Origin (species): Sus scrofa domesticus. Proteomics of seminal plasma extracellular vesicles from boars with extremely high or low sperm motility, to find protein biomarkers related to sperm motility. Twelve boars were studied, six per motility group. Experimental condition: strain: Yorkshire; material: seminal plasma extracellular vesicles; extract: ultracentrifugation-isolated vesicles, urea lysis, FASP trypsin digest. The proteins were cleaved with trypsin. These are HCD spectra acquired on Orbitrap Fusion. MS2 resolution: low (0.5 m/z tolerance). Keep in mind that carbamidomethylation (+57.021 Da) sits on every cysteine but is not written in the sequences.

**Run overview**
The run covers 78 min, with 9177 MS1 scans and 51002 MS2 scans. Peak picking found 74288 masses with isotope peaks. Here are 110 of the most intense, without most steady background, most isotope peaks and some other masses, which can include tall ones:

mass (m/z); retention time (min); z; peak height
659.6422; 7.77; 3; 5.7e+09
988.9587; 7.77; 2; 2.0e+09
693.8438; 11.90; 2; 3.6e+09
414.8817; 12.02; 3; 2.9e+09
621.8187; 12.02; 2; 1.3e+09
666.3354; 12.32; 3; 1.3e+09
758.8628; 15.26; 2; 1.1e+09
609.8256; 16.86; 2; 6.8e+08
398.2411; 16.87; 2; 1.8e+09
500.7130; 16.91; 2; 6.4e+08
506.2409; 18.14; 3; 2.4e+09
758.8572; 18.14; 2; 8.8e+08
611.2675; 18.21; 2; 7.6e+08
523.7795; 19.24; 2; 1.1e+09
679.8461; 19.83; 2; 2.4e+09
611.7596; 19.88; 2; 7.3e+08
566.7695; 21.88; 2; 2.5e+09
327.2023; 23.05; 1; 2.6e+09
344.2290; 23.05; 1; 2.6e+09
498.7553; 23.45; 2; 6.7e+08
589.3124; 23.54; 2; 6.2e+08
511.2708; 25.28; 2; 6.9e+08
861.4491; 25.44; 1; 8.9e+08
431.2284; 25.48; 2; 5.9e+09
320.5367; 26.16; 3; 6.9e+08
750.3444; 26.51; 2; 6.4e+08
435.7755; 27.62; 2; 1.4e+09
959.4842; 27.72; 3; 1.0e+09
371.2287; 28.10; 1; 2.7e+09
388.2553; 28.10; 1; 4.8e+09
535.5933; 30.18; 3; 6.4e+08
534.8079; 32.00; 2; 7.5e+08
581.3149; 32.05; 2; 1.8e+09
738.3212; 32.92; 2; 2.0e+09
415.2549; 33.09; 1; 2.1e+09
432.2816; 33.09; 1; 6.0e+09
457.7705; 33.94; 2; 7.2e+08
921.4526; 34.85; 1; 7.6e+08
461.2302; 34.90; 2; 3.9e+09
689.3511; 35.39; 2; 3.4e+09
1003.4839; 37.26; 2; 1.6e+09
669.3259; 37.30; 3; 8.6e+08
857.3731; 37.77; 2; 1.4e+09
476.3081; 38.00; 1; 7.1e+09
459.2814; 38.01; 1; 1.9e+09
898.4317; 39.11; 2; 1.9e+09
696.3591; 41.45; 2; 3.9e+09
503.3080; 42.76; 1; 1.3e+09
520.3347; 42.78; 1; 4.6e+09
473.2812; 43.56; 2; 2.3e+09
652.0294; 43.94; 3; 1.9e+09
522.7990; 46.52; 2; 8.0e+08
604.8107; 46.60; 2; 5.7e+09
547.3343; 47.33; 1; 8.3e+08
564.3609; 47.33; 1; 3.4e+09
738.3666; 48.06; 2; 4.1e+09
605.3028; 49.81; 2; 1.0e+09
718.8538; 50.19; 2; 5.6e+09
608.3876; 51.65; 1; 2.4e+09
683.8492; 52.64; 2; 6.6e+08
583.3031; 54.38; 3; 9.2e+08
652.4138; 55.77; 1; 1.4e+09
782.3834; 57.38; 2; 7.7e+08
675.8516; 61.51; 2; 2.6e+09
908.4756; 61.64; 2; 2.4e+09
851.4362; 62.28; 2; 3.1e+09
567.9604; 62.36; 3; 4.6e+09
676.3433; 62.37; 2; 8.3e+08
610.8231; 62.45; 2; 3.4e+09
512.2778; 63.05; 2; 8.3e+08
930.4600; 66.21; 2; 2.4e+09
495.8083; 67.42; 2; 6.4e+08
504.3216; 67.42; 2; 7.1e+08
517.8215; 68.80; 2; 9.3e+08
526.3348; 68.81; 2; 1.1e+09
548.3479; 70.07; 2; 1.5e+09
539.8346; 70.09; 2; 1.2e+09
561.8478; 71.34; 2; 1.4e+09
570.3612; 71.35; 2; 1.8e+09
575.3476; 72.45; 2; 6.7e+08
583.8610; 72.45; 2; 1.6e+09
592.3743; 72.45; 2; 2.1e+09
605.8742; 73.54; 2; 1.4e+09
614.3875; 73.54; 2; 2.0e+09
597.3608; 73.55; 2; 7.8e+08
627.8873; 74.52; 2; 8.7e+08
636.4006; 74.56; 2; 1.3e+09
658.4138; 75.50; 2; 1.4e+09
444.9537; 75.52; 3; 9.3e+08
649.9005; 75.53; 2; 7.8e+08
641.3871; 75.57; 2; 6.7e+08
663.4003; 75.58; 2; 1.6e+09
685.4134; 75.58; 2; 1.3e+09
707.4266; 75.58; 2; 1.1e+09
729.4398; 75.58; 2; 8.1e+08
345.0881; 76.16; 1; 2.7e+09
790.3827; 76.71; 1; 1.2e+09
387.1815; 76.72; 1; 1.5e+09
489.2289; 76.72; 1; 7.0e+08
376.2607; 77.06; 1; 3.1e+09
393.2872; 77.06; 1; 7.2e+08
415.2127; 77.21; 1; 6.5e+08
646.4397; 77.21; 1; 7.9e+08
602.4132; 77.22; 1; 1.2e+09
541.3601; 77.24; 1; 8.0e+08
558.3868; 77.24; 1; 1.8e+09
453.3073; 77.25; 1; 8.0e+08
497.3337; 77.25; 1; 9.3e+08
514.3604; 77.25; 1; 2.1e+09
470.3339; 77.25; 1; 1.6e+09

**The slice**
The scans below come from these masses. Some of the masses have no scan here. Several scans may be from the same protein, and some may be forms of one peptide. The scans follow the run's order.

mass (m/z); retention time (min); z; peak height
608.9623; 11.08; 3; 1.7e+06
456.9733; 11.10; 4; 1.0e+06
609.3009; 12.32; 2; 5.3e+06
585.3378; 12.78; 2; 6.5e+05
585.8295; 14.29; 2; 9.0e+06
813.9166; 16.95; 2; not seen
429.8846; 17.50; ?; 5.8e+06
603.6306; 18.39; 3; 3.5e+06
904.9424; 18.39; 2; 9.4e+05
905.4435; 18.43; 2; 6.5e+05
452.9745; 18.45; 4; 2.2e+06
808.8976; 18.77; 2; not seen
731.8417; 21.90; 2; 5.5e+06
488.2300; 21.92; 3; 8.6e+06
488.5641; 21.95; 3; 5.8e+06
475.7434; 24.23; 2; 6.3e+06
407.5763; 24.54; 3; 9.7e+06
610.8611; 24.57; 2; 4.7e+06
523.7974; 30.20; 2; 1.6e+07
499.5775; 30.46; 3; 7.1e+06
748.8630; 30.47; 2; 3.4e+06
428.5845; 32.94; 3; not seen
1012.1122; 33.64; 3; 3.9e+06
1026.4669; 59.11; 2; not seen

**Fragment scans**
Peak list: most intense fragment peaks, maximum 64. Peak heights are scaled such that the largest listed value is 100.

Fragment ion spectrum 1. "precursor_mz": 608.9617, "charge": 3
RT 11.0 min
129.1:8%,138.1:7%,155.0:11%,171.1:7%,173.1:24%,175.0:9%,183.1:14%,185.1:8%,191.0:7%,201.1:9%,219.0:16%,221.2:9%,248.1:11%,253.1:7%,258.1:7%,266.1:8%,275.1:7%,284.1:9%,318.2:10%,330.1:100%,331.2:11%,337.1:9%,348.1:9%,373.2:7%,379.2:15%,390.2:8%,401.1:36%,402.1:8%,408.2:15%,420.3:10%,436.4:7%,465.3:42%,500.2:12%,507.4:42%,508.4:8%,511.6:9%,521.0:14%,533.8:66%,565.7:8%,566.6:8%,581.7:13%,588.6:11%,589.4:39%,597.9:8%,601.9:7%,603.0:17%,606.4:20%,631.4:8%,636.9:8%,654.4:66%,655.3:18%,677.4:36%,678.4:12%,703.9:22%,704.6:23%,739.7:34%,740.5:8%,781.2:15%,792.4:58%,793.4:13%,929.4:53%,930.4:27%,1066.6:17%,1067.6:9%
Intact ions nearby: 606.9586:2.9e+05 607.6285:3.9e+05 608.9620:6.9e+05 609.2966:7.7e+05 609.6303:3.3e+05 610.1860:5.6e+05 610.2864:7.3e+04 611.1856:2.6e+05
What each peak is: [(175.0, "y1 +R"), (420.3, "y4 +GTS"), (507.4, "y5 +S"), (606.4, "y6 +V"), (677.4, "y7 +A"), (792.4, "y8 +D"), (929.4, "y9 +H"), (465.3, "y9++"), (1066.6, "y10 +H"), (533.8, "y10++"), (597.9, "y11++ +Q"), (654.4, "y12++ +L"), (739.7, "y14++ +AV"), (201.1, "b2 +EA"), (348.1, "b3 +M[Oxidation]"), (631.4, "b6 +AVL"), (183.1, "b2-H2O"), (330.1, "b3-H2O"), (401.1, "b4-H2O"), (500.2, "b5-H2O"), (565.7, "b10-H2O++"), (173.1, "a2"), (603.0, "parent-H2O+++"), (402.1, "b4-H2O iso1"), (678.4, "y7 iso1"), (793.4, "y8 iso1"), (930.4, "y9 iso1"), (1067.6, "y10 iso1")]
Proposed peptide: EAM[Oxidation]AVLQHHDAVSGTSR (99%)
Source protein: Alpha-mannosidase (A0A4X1UGI6)

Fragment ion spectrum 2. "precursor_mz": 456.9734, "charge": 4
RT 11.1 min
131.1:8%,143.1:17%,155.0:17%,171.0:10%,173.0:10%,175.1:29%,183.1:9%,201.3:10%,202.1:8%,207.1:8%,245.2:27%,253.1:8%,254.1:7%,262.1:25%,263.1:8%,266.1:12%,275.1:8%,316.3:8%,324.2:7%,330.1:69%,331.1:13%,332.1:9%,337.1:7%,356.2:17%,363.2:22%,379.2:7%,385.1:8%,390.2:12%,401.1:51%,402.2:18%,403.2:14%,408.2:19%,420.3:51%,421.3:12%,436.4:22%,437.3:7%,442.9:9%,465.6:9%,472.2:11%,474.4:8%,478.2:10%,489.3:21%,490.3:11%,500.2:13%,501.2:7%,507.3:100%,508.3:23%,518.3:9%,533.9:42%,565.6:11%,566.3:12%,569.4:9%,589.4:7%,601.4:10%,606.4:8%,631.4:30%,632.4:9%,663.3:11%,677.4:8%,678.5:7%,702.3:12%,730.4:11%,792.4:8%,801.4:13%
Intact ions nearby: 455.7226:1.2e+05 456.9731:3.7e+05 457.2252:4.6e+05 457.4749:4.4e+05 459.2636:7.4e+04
Same neutral mass as scan 1, at another charge and at about the same time. The peaks in common include scan 1's y1, y4, y5, y6, y7, y8, y9++ and y10++.
What each peak is: [(175.1, "y1 +R"), (262.1, "y2 +S"), (363.2, "y3 +T"), (420.3, "y4 +G"), (507.3, "y5 +S"), (606.4, "y6 +V"), (677.4, "y7 +A"), (792.4, "y8 +D"), (465.6, "y9++ +H"), (533.9, "y10++ +H"), (518.3, "b5"), (631.4, "b6 +L"), (489.3, "y5-H2O"), (183.1, "b2-H2O"), (330.1, "b3-H2O"), (401.1, "b4-H2O"), (500.2, "b5-H2O"), (173.0, "a2"), (402.2, "b4-H2O iso1"), (421.3, "y4 iso1"), (508.3, "y5 iso1"), (632.4, "b6 iso1")]
Proposed peptide: EAM[Oxidation]AVLQHHDAVSGTSR (99%)
Source protein: Alpha-mannosidase (A0A4X1UGI6)

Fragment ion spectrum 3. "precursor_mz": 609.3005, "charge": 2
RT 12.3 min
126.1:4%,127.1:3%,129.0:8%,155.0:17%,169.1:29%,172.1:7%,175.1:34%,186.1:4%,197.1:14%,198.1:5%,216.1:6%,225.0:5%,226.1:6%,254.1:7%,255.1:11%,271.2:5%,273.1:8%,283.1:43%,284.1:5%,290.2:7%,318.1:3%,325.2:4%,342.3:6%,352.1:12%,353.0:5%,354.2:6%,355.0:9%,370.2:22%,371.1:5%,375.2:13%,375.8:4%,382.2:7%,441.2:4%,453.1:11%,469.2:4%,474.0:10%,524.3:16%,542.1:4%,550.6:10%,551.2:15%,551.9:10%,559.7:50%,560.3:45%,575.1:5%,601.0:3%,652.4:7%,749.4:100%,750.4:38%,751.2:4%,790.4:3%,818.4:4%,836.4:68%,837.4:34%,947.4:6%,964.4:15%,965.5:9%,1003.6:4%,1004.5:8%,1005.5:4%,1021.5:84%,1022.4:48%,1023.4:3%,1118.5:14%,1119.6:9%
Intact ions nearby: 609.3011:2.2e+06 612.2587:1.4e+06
What each peak is: [(175.1, "y1 +R"), (290.2, "y2 +D"), (453.1, "y3 +Y"), (524.3, "y4 +A"), (652.4, "y5 +Q"), (749.4, "y6 +P"), (375.2, "y6++"), (836.4, "y7 +S"), (964.4, "y8 +Q"), (1021.5, "y9 +G"), (1118.5, "y10 +P"), (559.7, "y10++"), (197.1, "b2 +VP"), (254.1, "b3 +G"), (382.2, "b4 +Q"), (469.2, "b5 +S"), (273.1, "y2-NH3"), (818.4, "y7-H2O"), (947.4, "y8-NH3"), (1003.6, "y9-H2O"), (1004.5, "y9-NH3"), (169.1, "a2"), (354.2, "a4"), (750.4, "y6 iso1"), (837.4, "y7 iso1"), (965.5, "y8 iso1"), (1005.5, "y9-NH3 iso1"), (1022.4, "y9 iso1"), (1119.6, "y10 iso1")]
Proposed peptide: VPGQSPQAYDR (99%)
Source protein: Alpha-mannosidase (A0A4X1UGI6)

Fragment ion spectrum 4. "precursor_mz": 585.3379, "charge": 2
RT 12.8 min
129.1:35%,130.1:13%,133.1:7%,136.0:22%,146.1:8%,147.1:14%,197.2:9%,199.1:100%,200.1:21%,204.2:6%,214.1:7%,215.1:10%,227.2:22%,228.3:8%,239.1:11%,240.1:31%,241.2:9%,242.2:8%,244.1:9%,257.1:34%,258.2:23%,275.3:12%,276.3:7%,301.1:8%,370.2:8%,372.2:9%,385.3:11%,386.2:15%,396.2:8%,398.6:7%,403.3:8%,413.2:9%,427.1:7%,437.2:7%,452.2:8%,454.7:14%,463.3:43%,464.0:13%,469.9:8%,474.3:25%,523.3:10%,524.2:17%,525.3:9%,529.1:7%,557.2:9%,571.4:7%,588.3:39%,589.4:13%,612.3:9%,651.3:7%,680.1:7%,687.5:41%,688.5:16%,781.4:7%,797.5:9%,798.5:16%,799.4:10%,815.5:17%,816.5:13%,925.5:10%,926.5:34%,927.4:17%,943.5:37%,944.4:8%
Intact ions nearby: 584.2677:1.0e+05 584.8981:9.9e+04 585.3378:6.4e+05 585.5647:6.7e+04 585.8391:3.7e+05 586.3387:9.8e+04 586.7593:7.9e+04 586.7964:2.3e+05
What each peak is: [(147.1, "y1 +K"), (275.3, "y2 +Q"), (403.3, "y3 +Q"), (474.3, "y4 +A"), (588.3, "y5 +N"), (687.5, "y6 +V"), (815.5, "y7 +Q"), (943.5, "y8 +Q"), (227.2, "b2 +LI"), (129.1, "y1-H2O"), (257.1, "y2-H2O"), (385.3, "y3-H2O"), (386.2, "y3-NH3"), (571.4, "y5-NH3"), (797.5, "y7-H2O"), (926.5, "y8-NH3"), (199.1, "a2"), (589.4, "y5 iso1"), (688.5, "y6 iso1"), (927.4, "y8-NH3 iso1"), (944.4, "y8 iso1")]
Proposed peptide: LIQQVNAQQK (99%)
Source protein: Alpha-mannosidase (A0A4X1UGI6)

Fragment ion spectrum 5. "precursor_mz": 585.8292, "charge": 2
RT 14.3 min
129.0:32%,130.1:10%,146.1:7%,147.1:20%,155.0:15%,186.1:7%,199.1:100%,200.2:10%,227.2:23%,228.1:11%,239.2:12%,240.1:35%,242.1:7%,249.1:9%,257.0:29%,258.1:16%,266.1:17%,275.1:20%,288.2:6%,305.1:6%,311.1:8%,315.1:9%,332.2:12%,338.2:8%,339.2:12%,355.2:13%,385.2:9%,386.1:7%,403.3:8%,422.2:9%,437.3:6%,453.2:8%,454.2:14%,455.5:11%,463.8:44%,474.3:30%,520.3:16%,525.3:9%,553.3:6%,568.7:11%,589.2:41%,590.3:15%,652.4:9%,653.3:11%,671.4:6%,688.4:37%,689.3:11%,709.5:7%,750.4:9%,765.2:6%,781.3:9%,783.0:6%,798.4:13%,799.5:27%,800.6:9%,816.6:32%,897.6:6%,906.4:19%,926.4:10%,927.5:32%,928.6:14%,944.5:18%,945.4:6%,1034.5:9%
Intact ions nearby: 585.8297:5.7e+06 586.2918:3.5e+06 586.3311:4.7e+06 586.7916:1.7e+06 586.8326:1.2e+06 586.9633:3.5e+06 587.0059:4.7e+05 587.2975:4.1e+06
Against scan 4, the neutral mass is about 0.98 Da heavier. The peaks in common include that scan's b2, y1, y2, y3 and y4.
What each peak is: [(147.1, "y1 +K"), (275.1, "y2 +Q"), (403.3, "y3 +Q"), (474.3, "y4 +A"), (589.2, "y5 +N[Deamidated]"), (688.4, "y6 +V"), (816.6, "y7 +Q"), (944.5, "y8 +Q"), (227.2, "b2 +LI"), (355.2, "b3 +Q"), (129.0, "y1-H2O"), (385.2, "y3-H2O"), (671.4, "y6-NH3"), (798.4, "y7-H2O"), (799.5, "y7-NH3"), (927.5, "y8-NH3"), (338.2, "b3-NH3"), (750.4, "b7-H2O"), (199.1, "a2"), (590.3, "y5 iso1"), (689.3, "y6 iso1"), (800.6, "y7-NH3 iso1"), (928.6, "y8-NH3 iso1"), (945.4, "y8 iso1")]
Proposed peptide: LIQQVN[Deamidated]AQQK (98%)
Source protein: Alpha-mannosidase (A0A4X1UGI6)

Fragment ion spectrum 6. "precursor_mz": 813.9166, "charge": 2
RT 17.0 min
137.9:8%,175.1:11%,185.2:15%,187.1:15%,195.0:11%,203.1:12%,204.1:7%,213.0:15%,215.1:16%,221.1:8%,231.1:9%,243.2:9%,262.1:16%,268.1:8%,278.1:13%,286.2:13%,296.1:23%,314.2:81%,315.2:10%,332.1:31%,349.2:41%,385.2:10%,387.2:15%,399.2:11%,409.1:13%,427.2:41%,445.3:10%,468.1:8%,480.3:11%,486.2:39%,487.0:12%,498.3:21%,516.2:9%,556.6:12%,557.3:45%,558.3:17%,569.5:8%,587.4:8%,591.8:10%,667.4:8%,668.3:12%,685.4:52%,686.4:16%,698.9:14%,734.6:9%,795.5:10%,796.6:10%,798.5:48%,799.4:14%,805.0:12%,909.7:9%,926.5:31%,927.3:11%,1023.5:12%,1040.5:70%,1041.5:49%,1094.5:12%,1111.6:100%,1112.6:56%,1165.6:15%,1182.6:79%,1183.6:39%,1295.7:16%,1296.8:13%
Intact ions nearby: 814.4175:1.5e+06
What each peak is: [(175.1, "y1 +R"), (262.1, "y2 +S"), (349.2, "y3 +S"), (486.2, "y4 +H"), (557.3, "y5 +A"), (685.4, "y6 +Q"), (798.5, "y7 +L"), (926.5, "y8 +Q"), (1040.5, "y9 +N"), (1111.6, "y10 +A"), (1182.6, "y11 +A"), (591.8, "y11++"), (1295.7, "y12 +L"), (698.9, "y13++ +T"), (231.1, "b2 +ET"), (332.1, "b3 +T"), (445.3, "b4 +L"), (516.2, "b5 +A"), (587.4, "b6 +A"), (468.1, "y4-H2O"), (667.4, "y6-H2O"), (668.3, "y6-NH3"), (1023.5, "y9-NH3"), (1094.5, "y10-NH3"), (1165.6, "y11-NH3"), (213.0, "b2-H2O"), (314.2, "b3-H2O"), (427.2, "b4-H2O"), (498.3, "b5-H2O"), (203.1, "a2"), (805.0, "parent-H2O++"), (487.0, "y4 iso1"), (558.3, "y5 iso1"), (686.4, "y6 iso1"), (799.4, "y7 iso1"), (927.3, "y8 iso1"), (1041.5, "y9 iso1"), (1112.6, "y10 iso1"), (1183.6, "y11 iso1"), (1296.8, "y12 iso1")]
Proposed peptide: ETTLAANQLQAHSSR (99%)
Source protein: Alpha-mannosidase (A0A4X1UGI6)

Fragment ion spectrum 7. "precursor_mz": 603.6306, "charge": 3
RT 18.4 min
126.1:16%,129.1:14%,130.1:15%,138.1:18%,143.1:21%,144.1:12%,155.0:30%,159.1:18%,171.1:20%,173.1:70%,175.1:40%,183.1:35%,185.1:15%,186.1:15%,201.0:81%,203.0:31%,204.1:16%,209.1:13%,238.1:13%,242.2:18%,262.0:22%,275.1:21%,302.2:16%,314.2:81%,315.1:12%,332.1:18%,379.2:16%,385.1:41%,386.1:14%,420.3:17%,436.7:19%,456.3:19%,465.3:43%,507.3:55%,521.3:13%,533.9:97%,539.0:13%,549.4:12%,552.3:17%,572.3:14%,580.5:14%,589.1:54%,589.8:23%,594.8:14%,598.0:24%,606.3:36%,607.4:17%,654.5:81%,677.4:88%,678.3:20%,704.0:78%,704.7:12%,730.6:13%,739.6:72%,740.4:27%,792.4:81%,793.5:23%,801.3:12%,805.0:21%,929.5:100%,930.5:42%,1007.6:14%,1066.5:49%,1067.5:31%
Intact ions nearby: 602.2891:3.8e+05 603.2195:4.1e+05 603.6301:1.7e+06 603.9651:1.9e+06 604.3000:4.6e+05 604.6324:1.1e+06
Compared with scan 1, the neutral mass is about 15.99 Da lighter. The peaks in common include scan 1's y7, y8, y9, y9++, y10, y10++, y12++ and y14++. Moved by the same mass: that scan's b3 to 332.1.
What each peak is: [(175.1, "y1 +R"), (262.0, "y2 +S"), (420.3, "y4 +GT"), (507.3, "y5 +S"), (606.3, "y6 +V"), (677.4, "y7 +A"), (792.4, "y8 +D"), (929.5, "y9 +H"), (465.3, "y9++"), (1066.5, "y10 +H"), (533.9, "y10++"), (654.5, "y12++ +LQ"), (436.7, "y12+++"), (704.0, "y13++ +V"), (739.6, "y14++ +A"), (805.0, "y15++ +M"), (201.0, "b2 +EA"), (332.1, "b3 +M"), (456.3, "y9-H2O++"), (183.1, "b2-H2O"), (314.2, "b3-H2O"), (385.1, "b4-H2O"), (173.1, "a2"), (386.1, "b4-H2O iso1"), (607.4, "y6 iso1"), (678.3, "y7 iso1"), (793.5, "y8 iso1"), (930.5, "y9 iso1"), (1067.5, "y10 iso1")]
Proposed peptide: EAMAVLQHHDAVSGTSR (99%)
Source protein: Alpha-mannosidase (A0A4X1UGI6)

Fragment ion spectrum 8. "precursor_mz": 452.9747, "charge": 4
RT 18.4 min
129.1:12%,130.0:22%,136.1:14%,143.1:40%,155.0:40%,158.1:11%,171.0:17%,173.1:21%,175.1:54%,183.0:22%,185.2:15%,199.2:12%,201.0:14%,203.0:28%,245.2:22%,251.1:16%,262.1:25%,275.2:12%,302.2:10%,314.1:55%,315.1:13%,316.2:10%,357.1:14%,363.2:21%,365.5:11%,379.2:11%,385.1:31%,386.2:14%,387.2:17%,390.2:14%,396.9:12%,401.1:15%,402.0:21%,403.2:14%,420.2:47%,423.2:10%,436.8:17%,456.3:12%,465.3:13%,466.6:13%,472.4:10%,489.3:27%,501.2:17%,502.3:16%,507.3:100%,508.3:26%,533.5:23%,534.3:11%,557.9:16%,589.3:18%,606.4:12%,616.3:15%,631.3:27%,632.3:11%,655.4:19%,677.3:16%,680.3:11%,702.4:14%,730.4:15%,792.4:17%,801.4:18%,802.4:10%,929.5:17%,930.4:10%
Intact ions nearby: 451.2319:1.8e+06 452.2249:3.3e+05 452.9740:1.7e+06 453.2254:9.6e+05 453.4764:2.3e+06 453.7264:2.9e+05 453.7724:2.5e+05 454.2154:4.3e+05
The same neutral mass as scan 7, at another charge and at about the same time. Recurring here: scan 7's y2, y4, y5, y6, y7, y8, y9 and y9++.
What each peak is: [(175.1, "y1 +R"), (262.1, "y2 +S"), (363.2, "y3 +T"), (420.2, "y4 +G"), (507.3, "y5 +S"), (606.4, "y6 +V"), (677.3, "y7 +A"), (792.4, "y8 +D"), (396.9, "y8++"), (929.5, "y9 +H"), (465.3, "y9++"), (201.0, "b2 +EA"), (158.1, "y1-NH3"), (245.2, "y2-NH3"), (489.3, "y5-H2O"), (183.0, "b2-H2O"), (314.1, "b3-H2O"), (385.1, "b4-H2O"), (557.9, "b10-H2O++"), (173.1, "a2"), (508.3, "y5 iso1"), (930.4, "y9 iso1")]
Proposed peptide: EAMAVLQHHDAVSGTSR (99%)
Source protein: Alpha-mannosidase (A0A4X1UGI6)

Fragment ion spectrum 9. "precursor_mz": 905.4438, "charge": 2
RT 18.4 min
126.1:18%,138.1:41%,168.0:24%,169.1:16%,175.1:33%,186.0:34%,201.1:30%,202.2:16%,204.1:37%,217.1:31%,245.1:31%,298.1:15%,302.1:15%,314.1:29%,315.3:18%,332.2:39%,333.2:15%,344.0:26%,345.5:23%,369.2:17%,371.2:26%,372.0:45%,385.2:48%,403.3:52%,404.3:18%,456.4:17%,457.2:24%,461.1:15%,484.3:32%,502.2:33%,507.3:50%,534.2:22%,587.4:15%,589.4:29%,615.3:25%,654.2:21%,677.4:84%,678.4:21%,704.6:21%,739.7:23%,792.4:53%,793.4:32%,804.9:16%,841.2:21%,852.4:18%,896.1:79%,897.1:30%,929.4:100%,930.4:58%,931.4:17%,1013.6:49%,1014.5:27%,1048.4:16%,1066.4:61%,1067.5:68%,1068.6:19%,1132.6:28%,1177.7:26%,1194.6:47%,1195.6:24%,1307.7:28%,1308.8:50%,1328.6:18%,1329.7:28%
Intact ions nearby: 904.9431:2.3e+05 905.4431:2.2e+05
What each peak is: [(175.1, "y1 +R"), (507.3, "y5"), (677.4, "y7 +AV"), (792.4, "y8 +D"), (929.4, "y9 +H"), (1066.4, "y10 +H"), (1194.6, "y11 +Q"), (1307.7, "y12 +L"), (739.7, "y14++ +AV"), (804.9, "y15++ +M"), (201.1, "b2 +EA"), (332.2, "b3 +M"), (403.3, "b4 +A"), (502.2, "b5 +V"), (615.3, "b6 +L"), (1132.6, "b10"), (456.4, "y9-H2O++"), (1177.7, "y11-NH3"), (314.1, "b3-H2O"), (385.2, "b4-H2O"), (484.3, "b5-H2O"), (587.4, "a6"), (896.1, "parent-H2O++"), (404.3, "b4 iso1"), (678.4, "y7 iso1"), (793.4, "y8 iso1"), (930.4, "y9 iso1"), (1195.6, "y11 iso1")]
Proposed peptide: EAMAVLQHHDAVSGTSR picked at isotope +1 (99%)
Source protein: Alpha-mannosidase (A0A4X1UGI6)

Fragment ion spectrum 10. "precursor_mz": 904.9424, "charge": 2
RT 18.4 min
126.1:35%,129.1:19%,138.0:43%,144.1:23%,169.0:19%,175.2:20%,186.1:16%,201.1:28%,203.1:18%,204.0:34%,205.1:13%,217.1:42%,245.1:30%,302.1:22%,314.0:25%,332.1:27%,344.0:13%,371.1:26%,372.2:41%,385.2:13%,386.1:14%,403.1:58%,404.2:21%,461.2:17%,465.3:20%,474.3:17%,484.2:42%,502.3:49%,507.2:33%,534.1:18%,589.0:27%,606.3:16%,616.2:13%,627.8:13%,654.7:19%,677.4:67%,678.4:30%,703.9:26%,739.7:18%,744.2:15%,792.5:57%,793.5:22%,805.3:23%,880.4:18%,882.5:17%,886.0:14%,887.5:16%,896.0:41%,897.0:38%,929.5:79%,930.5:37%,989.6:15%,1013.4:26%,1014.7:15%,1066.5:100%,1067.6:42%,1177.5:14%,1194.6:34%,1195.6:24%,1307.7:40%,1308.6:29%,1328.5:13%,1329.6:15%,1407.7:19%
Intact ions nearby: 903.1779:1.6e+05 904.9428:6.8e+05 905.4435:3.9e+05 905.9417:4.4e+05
Same neutral mass as scan 7, in a different charge state and at about the same time. Shared peaks include that scan's y5, y6, y7, y8, y9, y9++, y10 and y13++.
What each peak is: [(175.2, "y1 +R"), (507.2, "y5"), (606.3, "y6 +V"), (677.4, "y7 +A"), (792.5, "y8 +D"), (929.5, "y9 +H"), (465.3, "y9++"), (1066.5, "y10 +H"), (1194.6, "y11 +Q"), (1307.7, "y12 +L"), (703.9, "y13++ +V"), (201.1, "b2 +EA"), (332.1, "b3 +M"), (403.1, "b4 +A"), (502.3, "b5 +V"), (880.4, "b8 +LQH"), (245.1, "y2-NH3"), (314.0, "b3-H2O"), (385.2, "b4-H2O"), (386.1, "b4-NH3"), (484.2, "b5-H2O"), (474.3, "a5"), (896.0, "parent-H2O++"), (404.2, "b4 iso1"), (678.4, "y7 iso1"), (793.5, "y8 iso1"), (930.5, "y9 iso1"), (1067.6, "y10 iso1"), (1195.6, "y11 iso1"), (1308.6, "y12 iso1")]
Proposed peptide: EAMAVLQHHDAVSGTSR (99%)
Source protein: Alpha-mannosidase (A0A4X1UGI6)

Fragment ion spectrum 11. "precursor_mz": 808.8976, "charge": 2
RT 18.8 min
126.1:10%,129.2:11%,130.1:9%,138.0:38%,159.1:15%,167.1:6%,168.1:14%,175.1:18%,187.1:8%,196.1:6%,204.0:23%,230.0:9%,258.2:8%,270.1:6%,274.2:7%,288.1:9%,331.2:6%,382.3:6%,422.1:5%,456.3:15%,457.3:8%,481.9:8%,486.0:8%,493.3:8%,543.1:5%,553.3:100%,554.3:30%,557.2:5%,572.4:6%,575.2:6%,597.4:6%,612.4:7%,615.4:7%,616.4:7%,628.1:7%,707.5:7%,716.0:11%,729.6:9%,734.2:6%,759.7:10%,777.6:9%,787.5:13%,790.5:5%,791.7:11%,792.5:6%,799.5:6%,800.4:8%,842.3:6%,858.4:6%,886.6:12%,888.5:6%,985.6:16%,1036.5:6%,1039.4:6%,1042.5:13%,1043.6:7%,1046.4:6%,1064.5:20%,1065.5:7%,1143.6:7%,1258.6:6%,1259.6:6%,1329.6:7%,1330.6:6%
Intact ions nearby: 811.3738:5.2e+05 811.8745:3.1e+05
What each peak is: [(175.1, "y1 +R"), (456.3, "y4 +PPS"), (553.3, "y5 +P"), (787.5, "y7 +PH"), (888.5, "y8 +T"), (985.6, "y9 +P"), (493.3, "y9++"), (1042.5, "y10 +G"), (1329.6, "y13 +AN[Deamidated]T"), (716.0, "y14++ +T"), (288.1, "b2 +WT"), (575.2, "b5 +AN[Deamidated]T"), (1064.5, "b10"), (270.1, "b2-H2O"), (557.2, "b5-H2O"), (331.2, "a3"), (1036.5, "a10"), (554.3, "y5 iso1"), (1043.6, "y10 iso1"), (1065.5, "b10 iso1"), (1330.6, "y13 iso1")]
Proposed peptide: WTAN[Deamidated]TGPTPHPPPSR (98%)
Source protein: Alpha-mannosidase (A0A4X1UGI6)

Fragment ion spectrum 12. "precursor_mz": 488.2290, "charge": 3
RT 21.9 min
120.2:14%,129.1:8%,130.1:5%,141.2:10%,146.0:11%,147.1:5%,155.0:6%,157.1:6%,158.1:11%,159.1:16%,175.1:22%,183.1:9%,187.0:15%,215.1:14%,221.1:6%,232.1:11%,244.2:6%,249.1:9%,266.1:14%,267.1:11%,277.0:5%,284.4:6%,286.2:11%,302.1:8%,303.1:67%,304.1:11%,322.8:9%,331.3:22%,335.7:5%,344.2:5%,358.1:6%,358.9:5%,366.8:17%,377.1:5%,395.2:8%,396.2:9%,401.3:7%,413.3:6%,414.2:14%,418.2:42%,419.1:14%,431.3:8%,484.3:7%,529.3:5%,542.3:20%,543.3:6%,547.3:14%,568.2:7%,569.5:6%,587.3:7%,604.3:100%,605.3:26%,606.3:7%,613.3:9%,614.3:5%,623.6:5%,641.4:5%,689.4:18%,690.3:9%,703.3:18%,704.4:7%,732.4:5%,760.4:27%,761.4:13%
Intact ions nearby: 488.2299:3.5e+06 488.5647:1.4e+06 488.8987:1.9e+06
What each peak is: [(175.1, "y1 +R"), (232.1, "y2 +G"), (303.1, "y3 +A"), (418.2, "y4 +D"), (547.3, "y5 +E"), (604.3, "y6 +G"), (703.3, "y7 +V"), (414.2, "b3 +FEH"), (542.3, "b4 +Q"), (689.4, "b5 +F"), (760.4, "b6 +A"), (157.1, "y1-H2O"), (158.1, "y1-NH3"), (215.1, "y2-NH3"), (286.2, "y3-NH3"), (401.3, "y4-NH3"), (529.3, "y5-H2O"), (396.2, "b3-H2O"), (249.1, "a2"), (120.2, "imm F"), (419.1, "y4 iso1"), (543.3, "b4 iso1"), (605.3, "y6 iso1"), (690.3, "b5 iso1"), (704.4, "y7 iso1"), (761.4, "b6 iso1")]
Proposed peptide: FEHQFAVGEDAGR (99%)
Source protein: Alpha-mannosidase (A0A4X1UGI6)

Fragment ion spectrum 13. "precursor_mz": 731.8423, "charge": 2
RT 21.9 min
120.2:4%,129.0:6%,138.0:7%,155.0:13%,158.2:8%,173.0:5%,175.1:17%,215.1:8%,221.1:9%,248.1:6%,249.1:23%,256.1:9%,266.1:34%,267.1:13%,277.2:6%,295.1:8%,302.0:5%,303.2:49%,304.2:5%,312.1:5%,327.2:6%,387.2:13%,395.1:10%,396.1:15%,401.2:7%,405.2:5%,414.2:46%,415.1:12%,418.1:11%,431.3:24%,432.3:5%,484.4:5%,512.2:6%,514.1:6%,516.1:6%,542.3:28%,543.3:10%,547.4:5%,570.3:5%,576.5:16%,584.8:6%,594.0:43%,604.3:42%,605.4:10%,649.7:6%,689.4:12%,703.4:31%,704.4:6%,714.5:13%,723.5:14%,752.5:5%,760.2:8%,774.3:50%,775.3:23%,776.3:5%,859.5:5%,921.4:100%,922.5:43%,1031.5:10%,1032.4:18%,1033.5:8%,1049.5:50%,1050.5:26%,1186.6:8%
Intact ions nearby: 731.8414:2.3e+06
Same neutral mass as scan 12, at another charge and at about the same time. Shared peaks include that scan's b4, b5, b6, y1, y3, y5, y6 and y7.
What each peak is: [(175.1, "y1 +R"), (303.2, "y3 +AG"), (547.4, "y5 +ED"), (604.3, "y6 +G"), (703.4, "y7 +V"), (774.3, "y8 +A"), (921.4, "y9 +F"), (1049.5, "y10 +Q"), (1186.6, "y11 +H"), (594.0, "y11++"), (277.2, "b2 +FE"), (414.2, "b3 +H"), (542.3, "b4 +Q"), (689.4, "b5 +F"), (760.2, "b6 +A"), (859.5, "b7 +V"), (158.2, "y1-NH3"), (215.1, "y2-NH3"), (401.2, "y4-NH3"), (1031.5, "y10-H2O"), (1032.4, "y10-NH3"), (584.8, "y11-H2O++"), (396.1, "b3-H2O"), (249.1, "a2"), (415.1, "b3 iso1"), (543.3, "b4 iso1"), (605.4, "y6 iso1"), (704.4, "y7 iso1"), (775.3, "y8 iso1"), (922.5, "y9 iso1"), (1033.5, "y10-NH3 iso1"), (1050.5, "y10 iso1")]
Proposed peptide: FEHQFAVGEDAGR (99%)
Source protein: Alpha-mannosidase (A0A4X1UGI6)

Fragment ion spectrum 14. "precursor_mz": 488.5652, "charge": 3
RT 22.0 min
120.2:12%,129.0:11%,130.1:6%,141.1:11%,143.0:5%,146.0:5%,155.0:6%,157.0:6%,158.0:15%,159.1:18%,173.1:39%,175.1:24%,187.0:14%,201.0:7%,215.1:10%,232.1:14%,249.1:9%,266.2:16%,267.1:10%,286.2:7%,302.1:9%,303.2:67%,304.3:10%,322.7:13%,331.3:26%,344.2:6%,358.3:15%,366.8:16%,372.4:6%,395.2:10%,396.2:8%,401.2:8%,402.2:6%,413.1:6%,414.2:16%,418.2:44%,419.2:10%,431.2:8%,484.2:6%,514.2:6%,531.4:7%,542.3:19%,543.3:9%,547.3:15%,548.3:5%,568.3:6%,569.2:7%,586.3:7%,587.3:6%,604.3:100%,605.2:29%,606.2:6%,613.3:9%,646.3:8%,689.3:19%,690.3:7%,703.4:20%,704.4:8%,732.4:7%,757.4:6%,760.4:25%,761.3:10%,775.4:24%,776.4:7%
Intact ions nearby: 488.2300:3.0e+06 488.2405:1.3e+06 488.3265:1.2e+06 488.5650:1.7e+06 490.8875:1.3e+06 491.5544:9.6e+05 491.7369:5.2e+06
What each peak is: [(175.1, "y1 +R"), (232.1, "y2 +G"), (303.2, "y3 +A"), (418.2, "y4 +D"), (547.3, "y5 +E"), (604.3, "y6 +G"), (703.4, "y7 +V"), (414.2, "b3 +FEH"), (542.3, "b4 +Q"), (689.3, "b5 +F"), (760.4, "b6 +A"), (215.1, "y2-NH3"), (286.2, "y3-NH3"), (401.2, "y4-NH3"), (586.3, "y6-H2O"), (757.4, "y8-NH3"), (249.1, "a2"), (419.2, "y4 iso1"), (543.3, "b4 iso1"), (548.3, "y5 iso1"), (605.2, "y6 iso1"), (690.3, "b5 iso1"), (704.4, "y7 iso1"), (761.3, "b6 iso1")]
Proposed peptide: FEHQFAVGEDAGR picked at isotope +1 (99%)
Source protein: Alpha-mannosidase (A0A4X1UGI6)

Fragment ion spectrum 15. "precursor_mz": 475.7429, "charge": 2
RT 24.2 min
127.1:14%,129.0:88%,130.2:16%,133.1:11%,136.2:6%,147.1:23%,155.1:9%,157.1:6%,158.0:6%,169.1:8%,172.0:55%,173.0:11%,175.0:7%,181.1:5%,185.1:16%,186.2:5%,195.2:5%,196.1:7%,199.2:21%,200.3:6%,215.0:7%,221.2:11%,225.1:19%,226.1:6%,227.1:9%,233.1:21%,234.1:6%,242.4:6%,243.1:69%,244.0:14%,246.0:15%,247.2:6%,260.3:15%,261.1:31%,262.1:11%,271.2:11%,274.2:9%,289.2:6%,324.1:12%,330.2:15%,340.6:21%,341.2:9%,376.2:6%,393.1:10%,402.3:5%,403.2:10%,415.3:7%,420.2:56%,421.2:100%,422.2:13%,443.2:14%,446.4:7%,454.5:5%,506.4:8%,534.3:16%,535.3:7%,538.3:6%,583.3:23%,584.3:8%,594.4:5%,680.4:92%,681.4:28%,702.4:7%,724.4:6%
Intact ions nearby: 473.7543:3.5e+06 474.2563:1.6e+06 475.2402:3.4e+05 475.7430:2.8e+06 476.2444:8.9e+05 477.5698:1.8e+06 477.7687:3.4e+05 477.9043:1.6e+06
What each peak is: [(147.1, "y1 +K"), (260.3, "y2 +L"), (420.2, "y3 +C"), (583.3, "y4 +Y"), (680.4, "y5 +P"), (172.0, "b3 +GGG"), (271.2, "b4 +V"), (129.0, "y1-H2O"), (403.2, "y3-NH3"), (136.2, "imm Y"), (584.3, "y4 iso1"), (681.4, "y5 iso1")]
Proposed peptide: GGGVPYCLK (99%)
Source protein: Alpha-mannosidase (A0A4X1UGI6)

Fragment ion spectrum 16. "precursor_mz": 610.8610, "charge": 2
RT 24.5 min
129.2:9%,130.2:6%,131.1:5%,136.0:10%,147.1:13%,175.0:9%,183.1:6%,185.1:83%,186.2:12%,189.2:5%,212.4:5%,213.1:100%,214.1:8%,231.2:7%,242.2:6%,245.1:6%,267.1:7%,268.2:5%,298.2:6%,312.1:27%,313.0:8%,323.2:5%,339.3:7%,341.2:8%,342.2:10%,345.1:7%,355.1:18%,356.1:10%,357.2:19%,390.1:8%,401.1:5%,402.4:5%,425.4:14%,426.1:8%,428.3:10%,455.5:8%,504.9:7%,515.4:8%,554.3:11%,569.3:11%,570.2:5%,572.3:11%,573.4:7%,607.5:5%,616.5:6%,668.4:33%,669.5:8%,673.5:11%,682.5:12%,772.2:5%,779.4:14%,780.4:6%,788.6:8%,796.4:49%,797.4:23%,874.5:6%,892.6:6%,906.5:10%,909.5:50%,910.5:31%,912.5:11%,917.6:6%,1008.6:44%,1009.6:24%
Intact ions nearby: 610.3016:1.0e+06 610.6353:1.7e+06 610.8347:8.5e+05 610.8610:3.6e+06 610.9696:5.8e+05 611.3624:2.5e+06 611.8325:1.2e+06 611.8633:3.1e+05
What each peak is: [(175.0, "y1 +R"), (554.3, "y4 +EHI"), (668.4, "y5 +N"), (796.4, "y6 +Q"), (909.5, "y7 +I"), (1008.6, "y8 +V"), (504.9, "y8++"), (213.1, "b2 +VL"), (312.1, "b3 +V"), (185.1, "a2"), (425.4, "b4 or y3"), (779.4, "b7-NH3 or y6-NH3"), (669.5, "y5 iso1"), (797.4, "y6 iso1"), (910.5, "y7 iso1"), (1009.6, "y8 iso1")]
Proposed peptide: VLVIQNEHIR (99%)
Source protein: Alpha-mannosidase (A0A4X1UGI6)

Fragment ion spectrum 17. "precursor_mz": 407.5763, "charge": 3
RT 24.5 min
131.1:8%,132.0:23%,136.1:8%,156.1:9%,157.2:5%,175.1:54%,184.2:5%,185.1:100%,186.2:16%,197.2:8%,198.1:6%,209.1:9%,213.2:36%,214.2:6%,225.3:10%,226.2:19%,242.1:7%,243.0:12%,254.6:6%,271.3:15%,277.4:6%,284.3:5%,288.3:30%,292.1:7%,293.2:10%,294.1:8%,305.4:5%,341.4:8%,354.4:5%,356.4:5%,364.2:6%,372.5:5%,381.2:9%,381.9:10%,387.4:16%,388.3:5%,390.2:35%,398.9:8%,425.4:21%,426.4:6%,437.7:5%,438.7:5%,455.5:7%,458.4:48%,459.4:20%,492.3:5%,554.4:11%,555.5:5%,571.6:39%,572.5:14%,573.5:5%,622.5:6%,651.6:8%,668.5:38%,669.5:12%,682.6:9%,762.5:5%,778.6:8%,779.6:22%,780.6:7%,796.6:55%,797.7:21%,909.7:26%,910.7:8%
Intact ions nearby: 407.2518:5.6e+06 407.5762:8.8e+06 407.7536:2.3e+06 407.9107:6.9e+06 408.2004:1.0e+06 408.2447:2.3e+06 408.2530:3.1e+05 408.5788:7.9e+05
The same neutral mass as scan 16, in a different charge state and at about the same time. Recurring here: scan 16's y1, y4, y5 and y7.
What each peak is: [(175.1, "y1 +R"), (288.3, "y2 +I"), (554.4, "y4 +EH"), (668.5, "y5 +N"), (909.7, "y7 +IQ"), (455.5, "y7++"), (277.4, "b5++"), (271.3, "y2-NH3"), (458.4, "b8-H2O++"), (185.1, "a2"), (284.3, "a3"), (213.2, "b2 or y3++"), (425.4, "y3 or b4"), (778.6, "b7-H2O or y6-H2O"), (779.6, "y6-NH3 or b7-NH3"), (796.6, "b7 or y6"), (555.5, "y4 iso1"), (669.5, "y5 iso1"), (910.7, "y7 iso1")]
Proposed peptide: VLVIQNEHIR (99%)
Source protein: Alpha-mannosidase (A0A4X1UGI6)

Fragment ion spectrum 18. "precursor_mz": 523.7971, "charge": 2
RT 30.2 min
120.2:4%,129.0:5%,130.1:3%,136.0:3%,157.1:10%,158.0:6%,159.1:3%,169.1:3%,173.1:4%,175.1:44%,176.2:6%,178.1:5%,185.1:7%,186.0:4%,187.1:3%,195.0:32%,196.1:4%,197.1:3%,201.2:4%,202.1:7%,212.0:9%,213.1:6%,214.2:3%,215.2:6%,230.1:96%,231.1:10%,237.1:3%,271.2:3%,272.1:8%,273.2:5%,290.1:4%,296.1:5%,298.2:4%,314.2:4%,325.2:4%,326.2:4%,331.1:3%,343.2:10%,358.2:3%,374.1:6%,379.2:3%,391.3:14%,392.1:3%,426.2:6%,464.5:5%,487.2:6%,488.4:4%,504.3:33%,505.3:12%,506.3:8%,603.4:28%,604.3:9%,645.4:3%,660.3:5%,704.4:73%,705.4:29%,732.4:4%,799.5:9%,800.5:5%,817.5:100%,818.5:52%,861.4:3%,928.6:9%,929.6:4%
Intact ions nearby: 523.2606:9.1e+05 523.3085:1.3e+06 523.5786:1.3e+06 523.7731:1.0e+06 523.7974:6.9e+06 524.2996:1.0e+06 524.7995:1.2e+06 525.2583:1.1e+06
What each peak is: [(175.1, "y1 +R"), (290.1, "y2 +D"), (391.3, "y3 +T"), (504.3, "y4 +L"), (603.4, "y5 +V"), (704.4, "y6 +T"), (817.5, "y7 +L"), (230.1, "b2 +TQ"), (343.2, "b3 +L"), (157.1, "y1-H2O"), (272.1, "y2-H2O"), (487.2, "y4-NH3"), (799.5, "y7-H2O"), (928.6, "y8-NH3"), (212.0, "b2-H2O"), (325.2, "b3-H2O"), (426.2, "b4-H2O"), (202.1, "a2"), (392.1, "y3 iso1"), (505.3, "y4 iso1"), (604.3, "y5 iso1"), (705.4, "y6 iso1"), (818.5, "y7 iso1"), (929.6, "y8-NH3 iso1")]
Proposed peptide: TQLTVLTDR (99%)
Source protein: Alpha-mannosidase (A0A4X1UGI6)

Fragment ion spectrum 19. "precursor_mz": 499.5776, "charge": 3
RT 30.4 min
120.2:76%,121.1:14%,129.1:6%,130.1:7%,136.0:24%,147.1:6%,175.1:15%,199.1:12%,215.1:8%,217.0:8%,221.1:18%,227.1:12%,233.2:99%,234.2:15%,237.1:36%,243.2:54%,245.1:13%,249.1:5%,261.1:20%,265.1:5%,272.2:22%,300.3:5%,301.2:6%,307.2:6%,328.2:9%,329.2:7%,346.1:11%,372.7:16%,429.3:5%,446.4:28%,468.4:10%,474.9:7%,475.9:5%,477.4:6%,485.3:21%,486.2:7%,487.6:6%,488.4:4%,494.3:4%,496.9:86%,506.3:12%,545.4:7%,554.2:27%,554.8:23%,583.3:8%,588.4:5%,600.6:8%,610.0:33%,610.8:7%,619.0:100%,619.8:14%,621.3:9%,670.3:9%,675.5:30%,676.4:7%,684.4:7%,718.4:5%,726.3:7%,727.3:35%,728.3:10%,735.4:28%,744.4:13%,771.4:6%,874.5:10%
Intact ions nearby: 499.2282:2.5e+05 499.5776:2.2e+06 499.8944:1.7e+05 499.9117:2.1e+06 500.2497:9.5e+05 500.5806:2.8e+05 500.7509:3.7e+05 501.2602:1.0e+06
What each peak is: [(175.1, "y1 +R"), (272.2, "y2 +P"), (485.3, "y4 +GR"), (744.4, "y7 +GSD"), (372.7, "y7++"), (446.4, "y8++ +F"), (496.9, "y9++ +T"), (554.2, "y10++ +D"), (619.0, "y11++ +E"), (675.5, "y12++ +L"), (261.1, "b2 +FL"), (468.4, "y4-NH3"), (583.3, "y5-NH3"), (670.3, "y6-NH3"), (726.3, "y7-H2O"), (727.3, "y7-NH3"), (233.2, "a2"), (243.2, "b2-H2O or y4++"), (120.2, "imm F"), (486.2, "y4 iso1"), (728.3, "y7-NH3 iso1")]
Proposed peptide: FLEDTFGSDGRPR (99%)
Source protein: Alpha-mannosidase (A0A4X1UGI6)

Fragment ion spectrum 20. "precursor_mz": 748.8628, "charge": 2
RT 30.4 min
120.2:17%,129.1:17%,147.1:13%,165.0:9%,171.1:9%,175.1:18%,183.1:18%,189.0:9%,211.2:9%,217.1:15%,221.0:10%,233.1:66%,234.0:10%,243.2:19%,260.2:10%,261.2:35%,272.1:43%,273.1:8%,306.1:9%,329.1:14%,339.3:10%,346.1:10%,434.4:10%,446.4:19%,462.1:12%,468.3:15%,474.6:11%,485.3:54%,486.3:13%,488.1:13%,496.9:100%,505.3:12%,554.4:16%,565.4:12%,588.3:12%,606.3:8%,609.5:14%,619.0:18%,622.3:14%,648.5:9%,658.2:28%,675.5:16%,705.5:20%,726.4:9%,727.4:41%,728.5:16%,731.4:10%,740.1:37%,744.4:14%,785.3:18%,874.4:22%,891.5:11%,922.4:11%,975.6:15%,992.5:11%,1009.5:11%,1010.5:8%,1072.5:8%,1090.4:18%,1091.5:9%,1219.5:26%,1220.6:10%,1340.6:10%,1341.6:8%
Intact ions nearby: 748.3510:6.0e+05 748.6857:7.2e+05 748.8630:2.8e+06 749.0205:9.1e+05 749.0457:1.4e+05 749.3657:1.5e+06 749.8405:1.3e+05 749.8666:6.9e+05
The same neutral mass as scan 19, in a different charge state and at about the same time. The peaks in common include that scan's y2, y4, y7, y8++, y9++, y10++, y11++ and y12++.
What each peak is: [(175.1, "y1 +R"), (272.1, "y2 +P"), (485.3, "y4 +GR"), (744.4, "y7 +GSD"), (891.5, "y8 +F"), (446.4, "y8++"), (992.5, "y9 +T"), (496.9, "y9++"), (554.4, "y10++ +D"), (619.0, "y11++ +E"), (675.5, "y12++ +L"), (261.2, "b2 +FL"), (505.3, "b4 +ED"), (606.3, "b5 +T"), (468.3, "y4-NH3"), (726.4, "y7-H2O"), (727.4, "y7-NH3"), (874.4, "y8-NH3"), (1090.4, "y10-NH3"), (1219.5, "y11-NH3"), (243.2, "b2-H2O"), (588.3, "b5-H2O"), (233.1, "a2"), (740.1, "parent-H2O++"), (486.3, "y4 iso1"), (728.5, "y7-NH3 iso1"), (1091.5, "y10-NH3 iso1"), (1220.6, "y11-NH3 iso1")]
Proposed peptide: FLEDTFGSDGRPR (99%)
Source protein: Alpha-mannosidase (A0A4X1UGI6)

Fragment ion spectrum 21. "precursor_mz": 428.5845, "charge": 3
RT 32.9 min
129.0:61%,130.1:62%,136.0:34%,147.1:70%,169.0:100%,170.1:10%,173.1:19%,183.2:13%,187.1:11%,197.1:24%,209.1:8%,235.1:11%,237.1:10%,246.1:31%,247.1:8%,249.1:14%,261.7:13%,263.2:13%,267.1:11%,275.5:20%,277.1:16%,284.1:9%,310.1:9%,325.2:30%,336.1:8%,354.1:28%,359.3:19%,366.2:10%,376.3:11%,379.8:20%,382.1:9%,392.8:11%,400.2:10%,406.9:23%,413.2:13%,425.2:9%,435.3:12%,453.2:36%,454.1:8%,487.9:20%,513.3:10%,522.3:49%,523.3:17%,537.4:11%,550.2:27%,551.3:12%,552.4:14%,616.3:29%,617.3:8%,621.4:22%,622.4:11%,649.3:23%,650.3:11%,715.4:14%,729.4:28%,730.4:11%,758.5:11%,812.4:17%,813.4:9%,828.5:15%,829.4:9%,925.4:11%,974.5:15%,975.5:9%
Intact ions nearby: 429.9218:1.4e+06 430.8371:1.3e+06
What each peak is: [(147.1, "y1 +K"), (246.1, "y2 +V"), (359.3, "y3 +L"), (522.3, "y4 +Y"), (261.7, "y4++"), (621.4, "y5 +V"), (758.5, "y6 +H"), (379.8, "y6++"), (974.5, "y8 +SE"), (487.9, "y8++"), (537.4, "y9++ +V"), (310.1, "b3 +LPV"), (925.4, "b8"), (129.0, "y1-H2O"), (130.1, "y1-NH3"), (183.2, "a2"), (136.0, "imm Y"), (523.3, "y4 iso1"), (622.4, "y5 iso1"), (975.5, "y8 iso1")]
Proposed peptide: LPVSEHVYLVK (99%)
Source protein: Alpha-mannosidase (A0A4X1UGI6)

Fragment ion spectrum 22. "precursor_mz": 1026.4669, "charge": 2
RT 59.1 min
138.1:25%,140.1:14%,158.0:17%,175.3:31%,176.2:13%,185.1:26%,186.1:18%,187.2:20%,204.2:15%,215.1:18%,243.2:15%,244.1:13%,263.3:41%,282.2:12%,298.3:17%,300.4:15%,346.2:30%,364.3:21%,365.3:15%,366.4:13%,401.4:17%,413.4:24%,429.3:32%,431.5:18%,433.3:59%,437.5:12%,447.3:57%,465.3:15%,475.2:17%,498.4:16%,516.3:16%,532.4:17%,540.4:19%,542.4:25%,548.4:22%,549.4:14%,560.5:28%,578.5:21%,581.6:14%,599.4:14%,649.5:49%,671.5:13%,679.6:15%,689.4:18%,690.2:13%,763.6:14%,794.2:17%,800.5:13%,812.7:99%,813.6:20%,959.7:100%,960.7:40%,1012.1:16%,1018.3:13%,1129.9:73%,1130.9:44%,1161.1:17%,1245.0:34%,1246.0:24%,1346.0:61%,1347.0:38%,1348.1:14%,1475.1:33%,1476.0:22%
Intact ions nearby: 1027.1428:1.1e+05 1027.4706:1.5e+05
What each peak is: [(175.3, "y1 +R"), (433.3, "y4 +SNG"), (548.4, "y5 +D"), (649.5, "y6 +T"), (812.7, "y7 +Y"), (959.7, "y8 +F"), (1129.9, "y10 +GL"), (1245.0, "y11 +D"), (1346.0, "y12 +T"), (1475.1, "y13 +E"), (263.3, "b2 +FD"), (364.3, "b3 +T"), (465.3, "b4 +T"), (578.5, "b5 +L"), (447.3, "b4-H2O"), (560.5, "b5-H2O"), (689.4, "b6-H2O"), (437.5, "a4"), (679.6, "a6"), (346.2, "y3 or b3-H2O"), (813.6, "y7 iso1"), (960.7, "y8 iso1"), (1130.9, "y10 iso1"), (1246.0, "y11 iso1"), (1347.0, "y12 iso1"), (1476.0, "y13 iso1")]
Proposed peptide: FDTTLETDGLFYTDSNGR (99%)
Source protein: Alpha-mannosidase (A0A4X1UGI6)

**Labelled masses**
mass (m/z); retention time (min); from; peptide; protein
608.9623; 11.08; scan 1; EAM[Oxidation]AVLQHHDAVSGTSR; Alpha-mannosidase (A0A4X1UGI6)
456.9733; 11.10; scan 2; EAM[Oxidation]AVLQHHDAVSGTSR; Alpha-mannosidase (A0A4X1UGI6)
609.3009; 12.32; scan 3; VPGQSPQAYDR; Alpha-mannosidase (A0A4X1UGI6)
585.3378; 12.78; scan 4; LIQQVNAQQK; Alpha-mannosidase (A0A4X1UGI6)
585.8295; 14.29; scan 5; LIQQVN[Deamidated]AQQK; Alpha-mannosidase (A0A4X1UGI6)
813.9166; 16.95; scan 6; ETTLAANQLQAHSSR; Alpha-mannosidase (A0A4X1UGI6)
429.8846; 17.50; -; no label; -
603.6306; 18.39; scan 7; EAMAVLQHHDAVSGTSR; Alpha-mannosidase (A0A4X1UGI6)
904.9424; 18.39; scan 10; EAMAVLQHHDAVSGTSR; Alpha-mannosidase (A0A4X1UGI6)
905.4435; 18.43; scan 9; EAMAVLQHHDAVSGTSR picked at isotope +1; Alpha-mannosidase (A0A4X1UGI6)
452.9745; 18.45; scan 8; EAMAVLQHHDAVSGTSR; Alpha-mannosidase (A0A4X1UGI6)
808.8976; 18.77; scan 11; WTAN[Deamidated]TGPTPHPPPSR; Alpha-mannosidase (A0A4X1UGI6)
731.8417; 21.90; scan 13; FEHQFAVGEDAGR; Alpha-mannosidase (A0A4X1UGI6)
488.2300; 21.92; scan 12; FEHQFAVGEDAGR; Alpha-mannosidase (A0A4X1UGI6)
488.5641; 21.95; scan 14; FEHQFAVGEDAGR picked at isotope +1; Alpha-mannosidase (A0A4X1UGI6)
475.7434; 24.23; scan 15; GGGVPYCLK; Alpha-mannosidase (A0A4X1UGI6)
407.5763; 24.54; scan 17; VLVIQNEHIR; Alpha-mannosidase (A0A4X1UGI6)
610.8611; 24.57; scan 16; VLVIQNEHIR; Alpha-mannosidase (A0A4X1UGI6)
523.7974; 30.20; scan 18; TQLTVLTDR; Alpha-mannosidase (A0A4X1UGI6)
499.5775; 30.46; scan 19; FLEDTFGSDGRPR; Alpha-mannosidase (A0A4X1UGI6)
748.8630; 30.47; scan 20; FLEDTFGSDGRPR; Alpha-mannosidase (A0A4X1UGI6)
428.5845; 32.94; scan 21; LPVSEHVYLVK; Alpha-mannosidase (A0A4X1UGI6)
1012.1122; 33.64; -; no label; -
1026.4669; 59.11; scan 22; FDTTLETDGLFYTDSNGR; Alpha-mannosidase (A0A4X1UGI6)

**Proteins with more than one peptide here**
- Scans 1, 2, 3, 4, 5, 6, 7, 8, 9, 10, 11, 12, 13, 14, 15, 16, 17, 18, 19, 20, 21 and 22: 12 peptides of Alpha-mannosidase (A0A4X1UGI6). These scans cover residues 179-191, 336-345, 440-456, 530-540, 581-591, 602-611, 731-748, 787-795, 872-880, 915-927, 951-965 and 968-982 of its 1008 residues.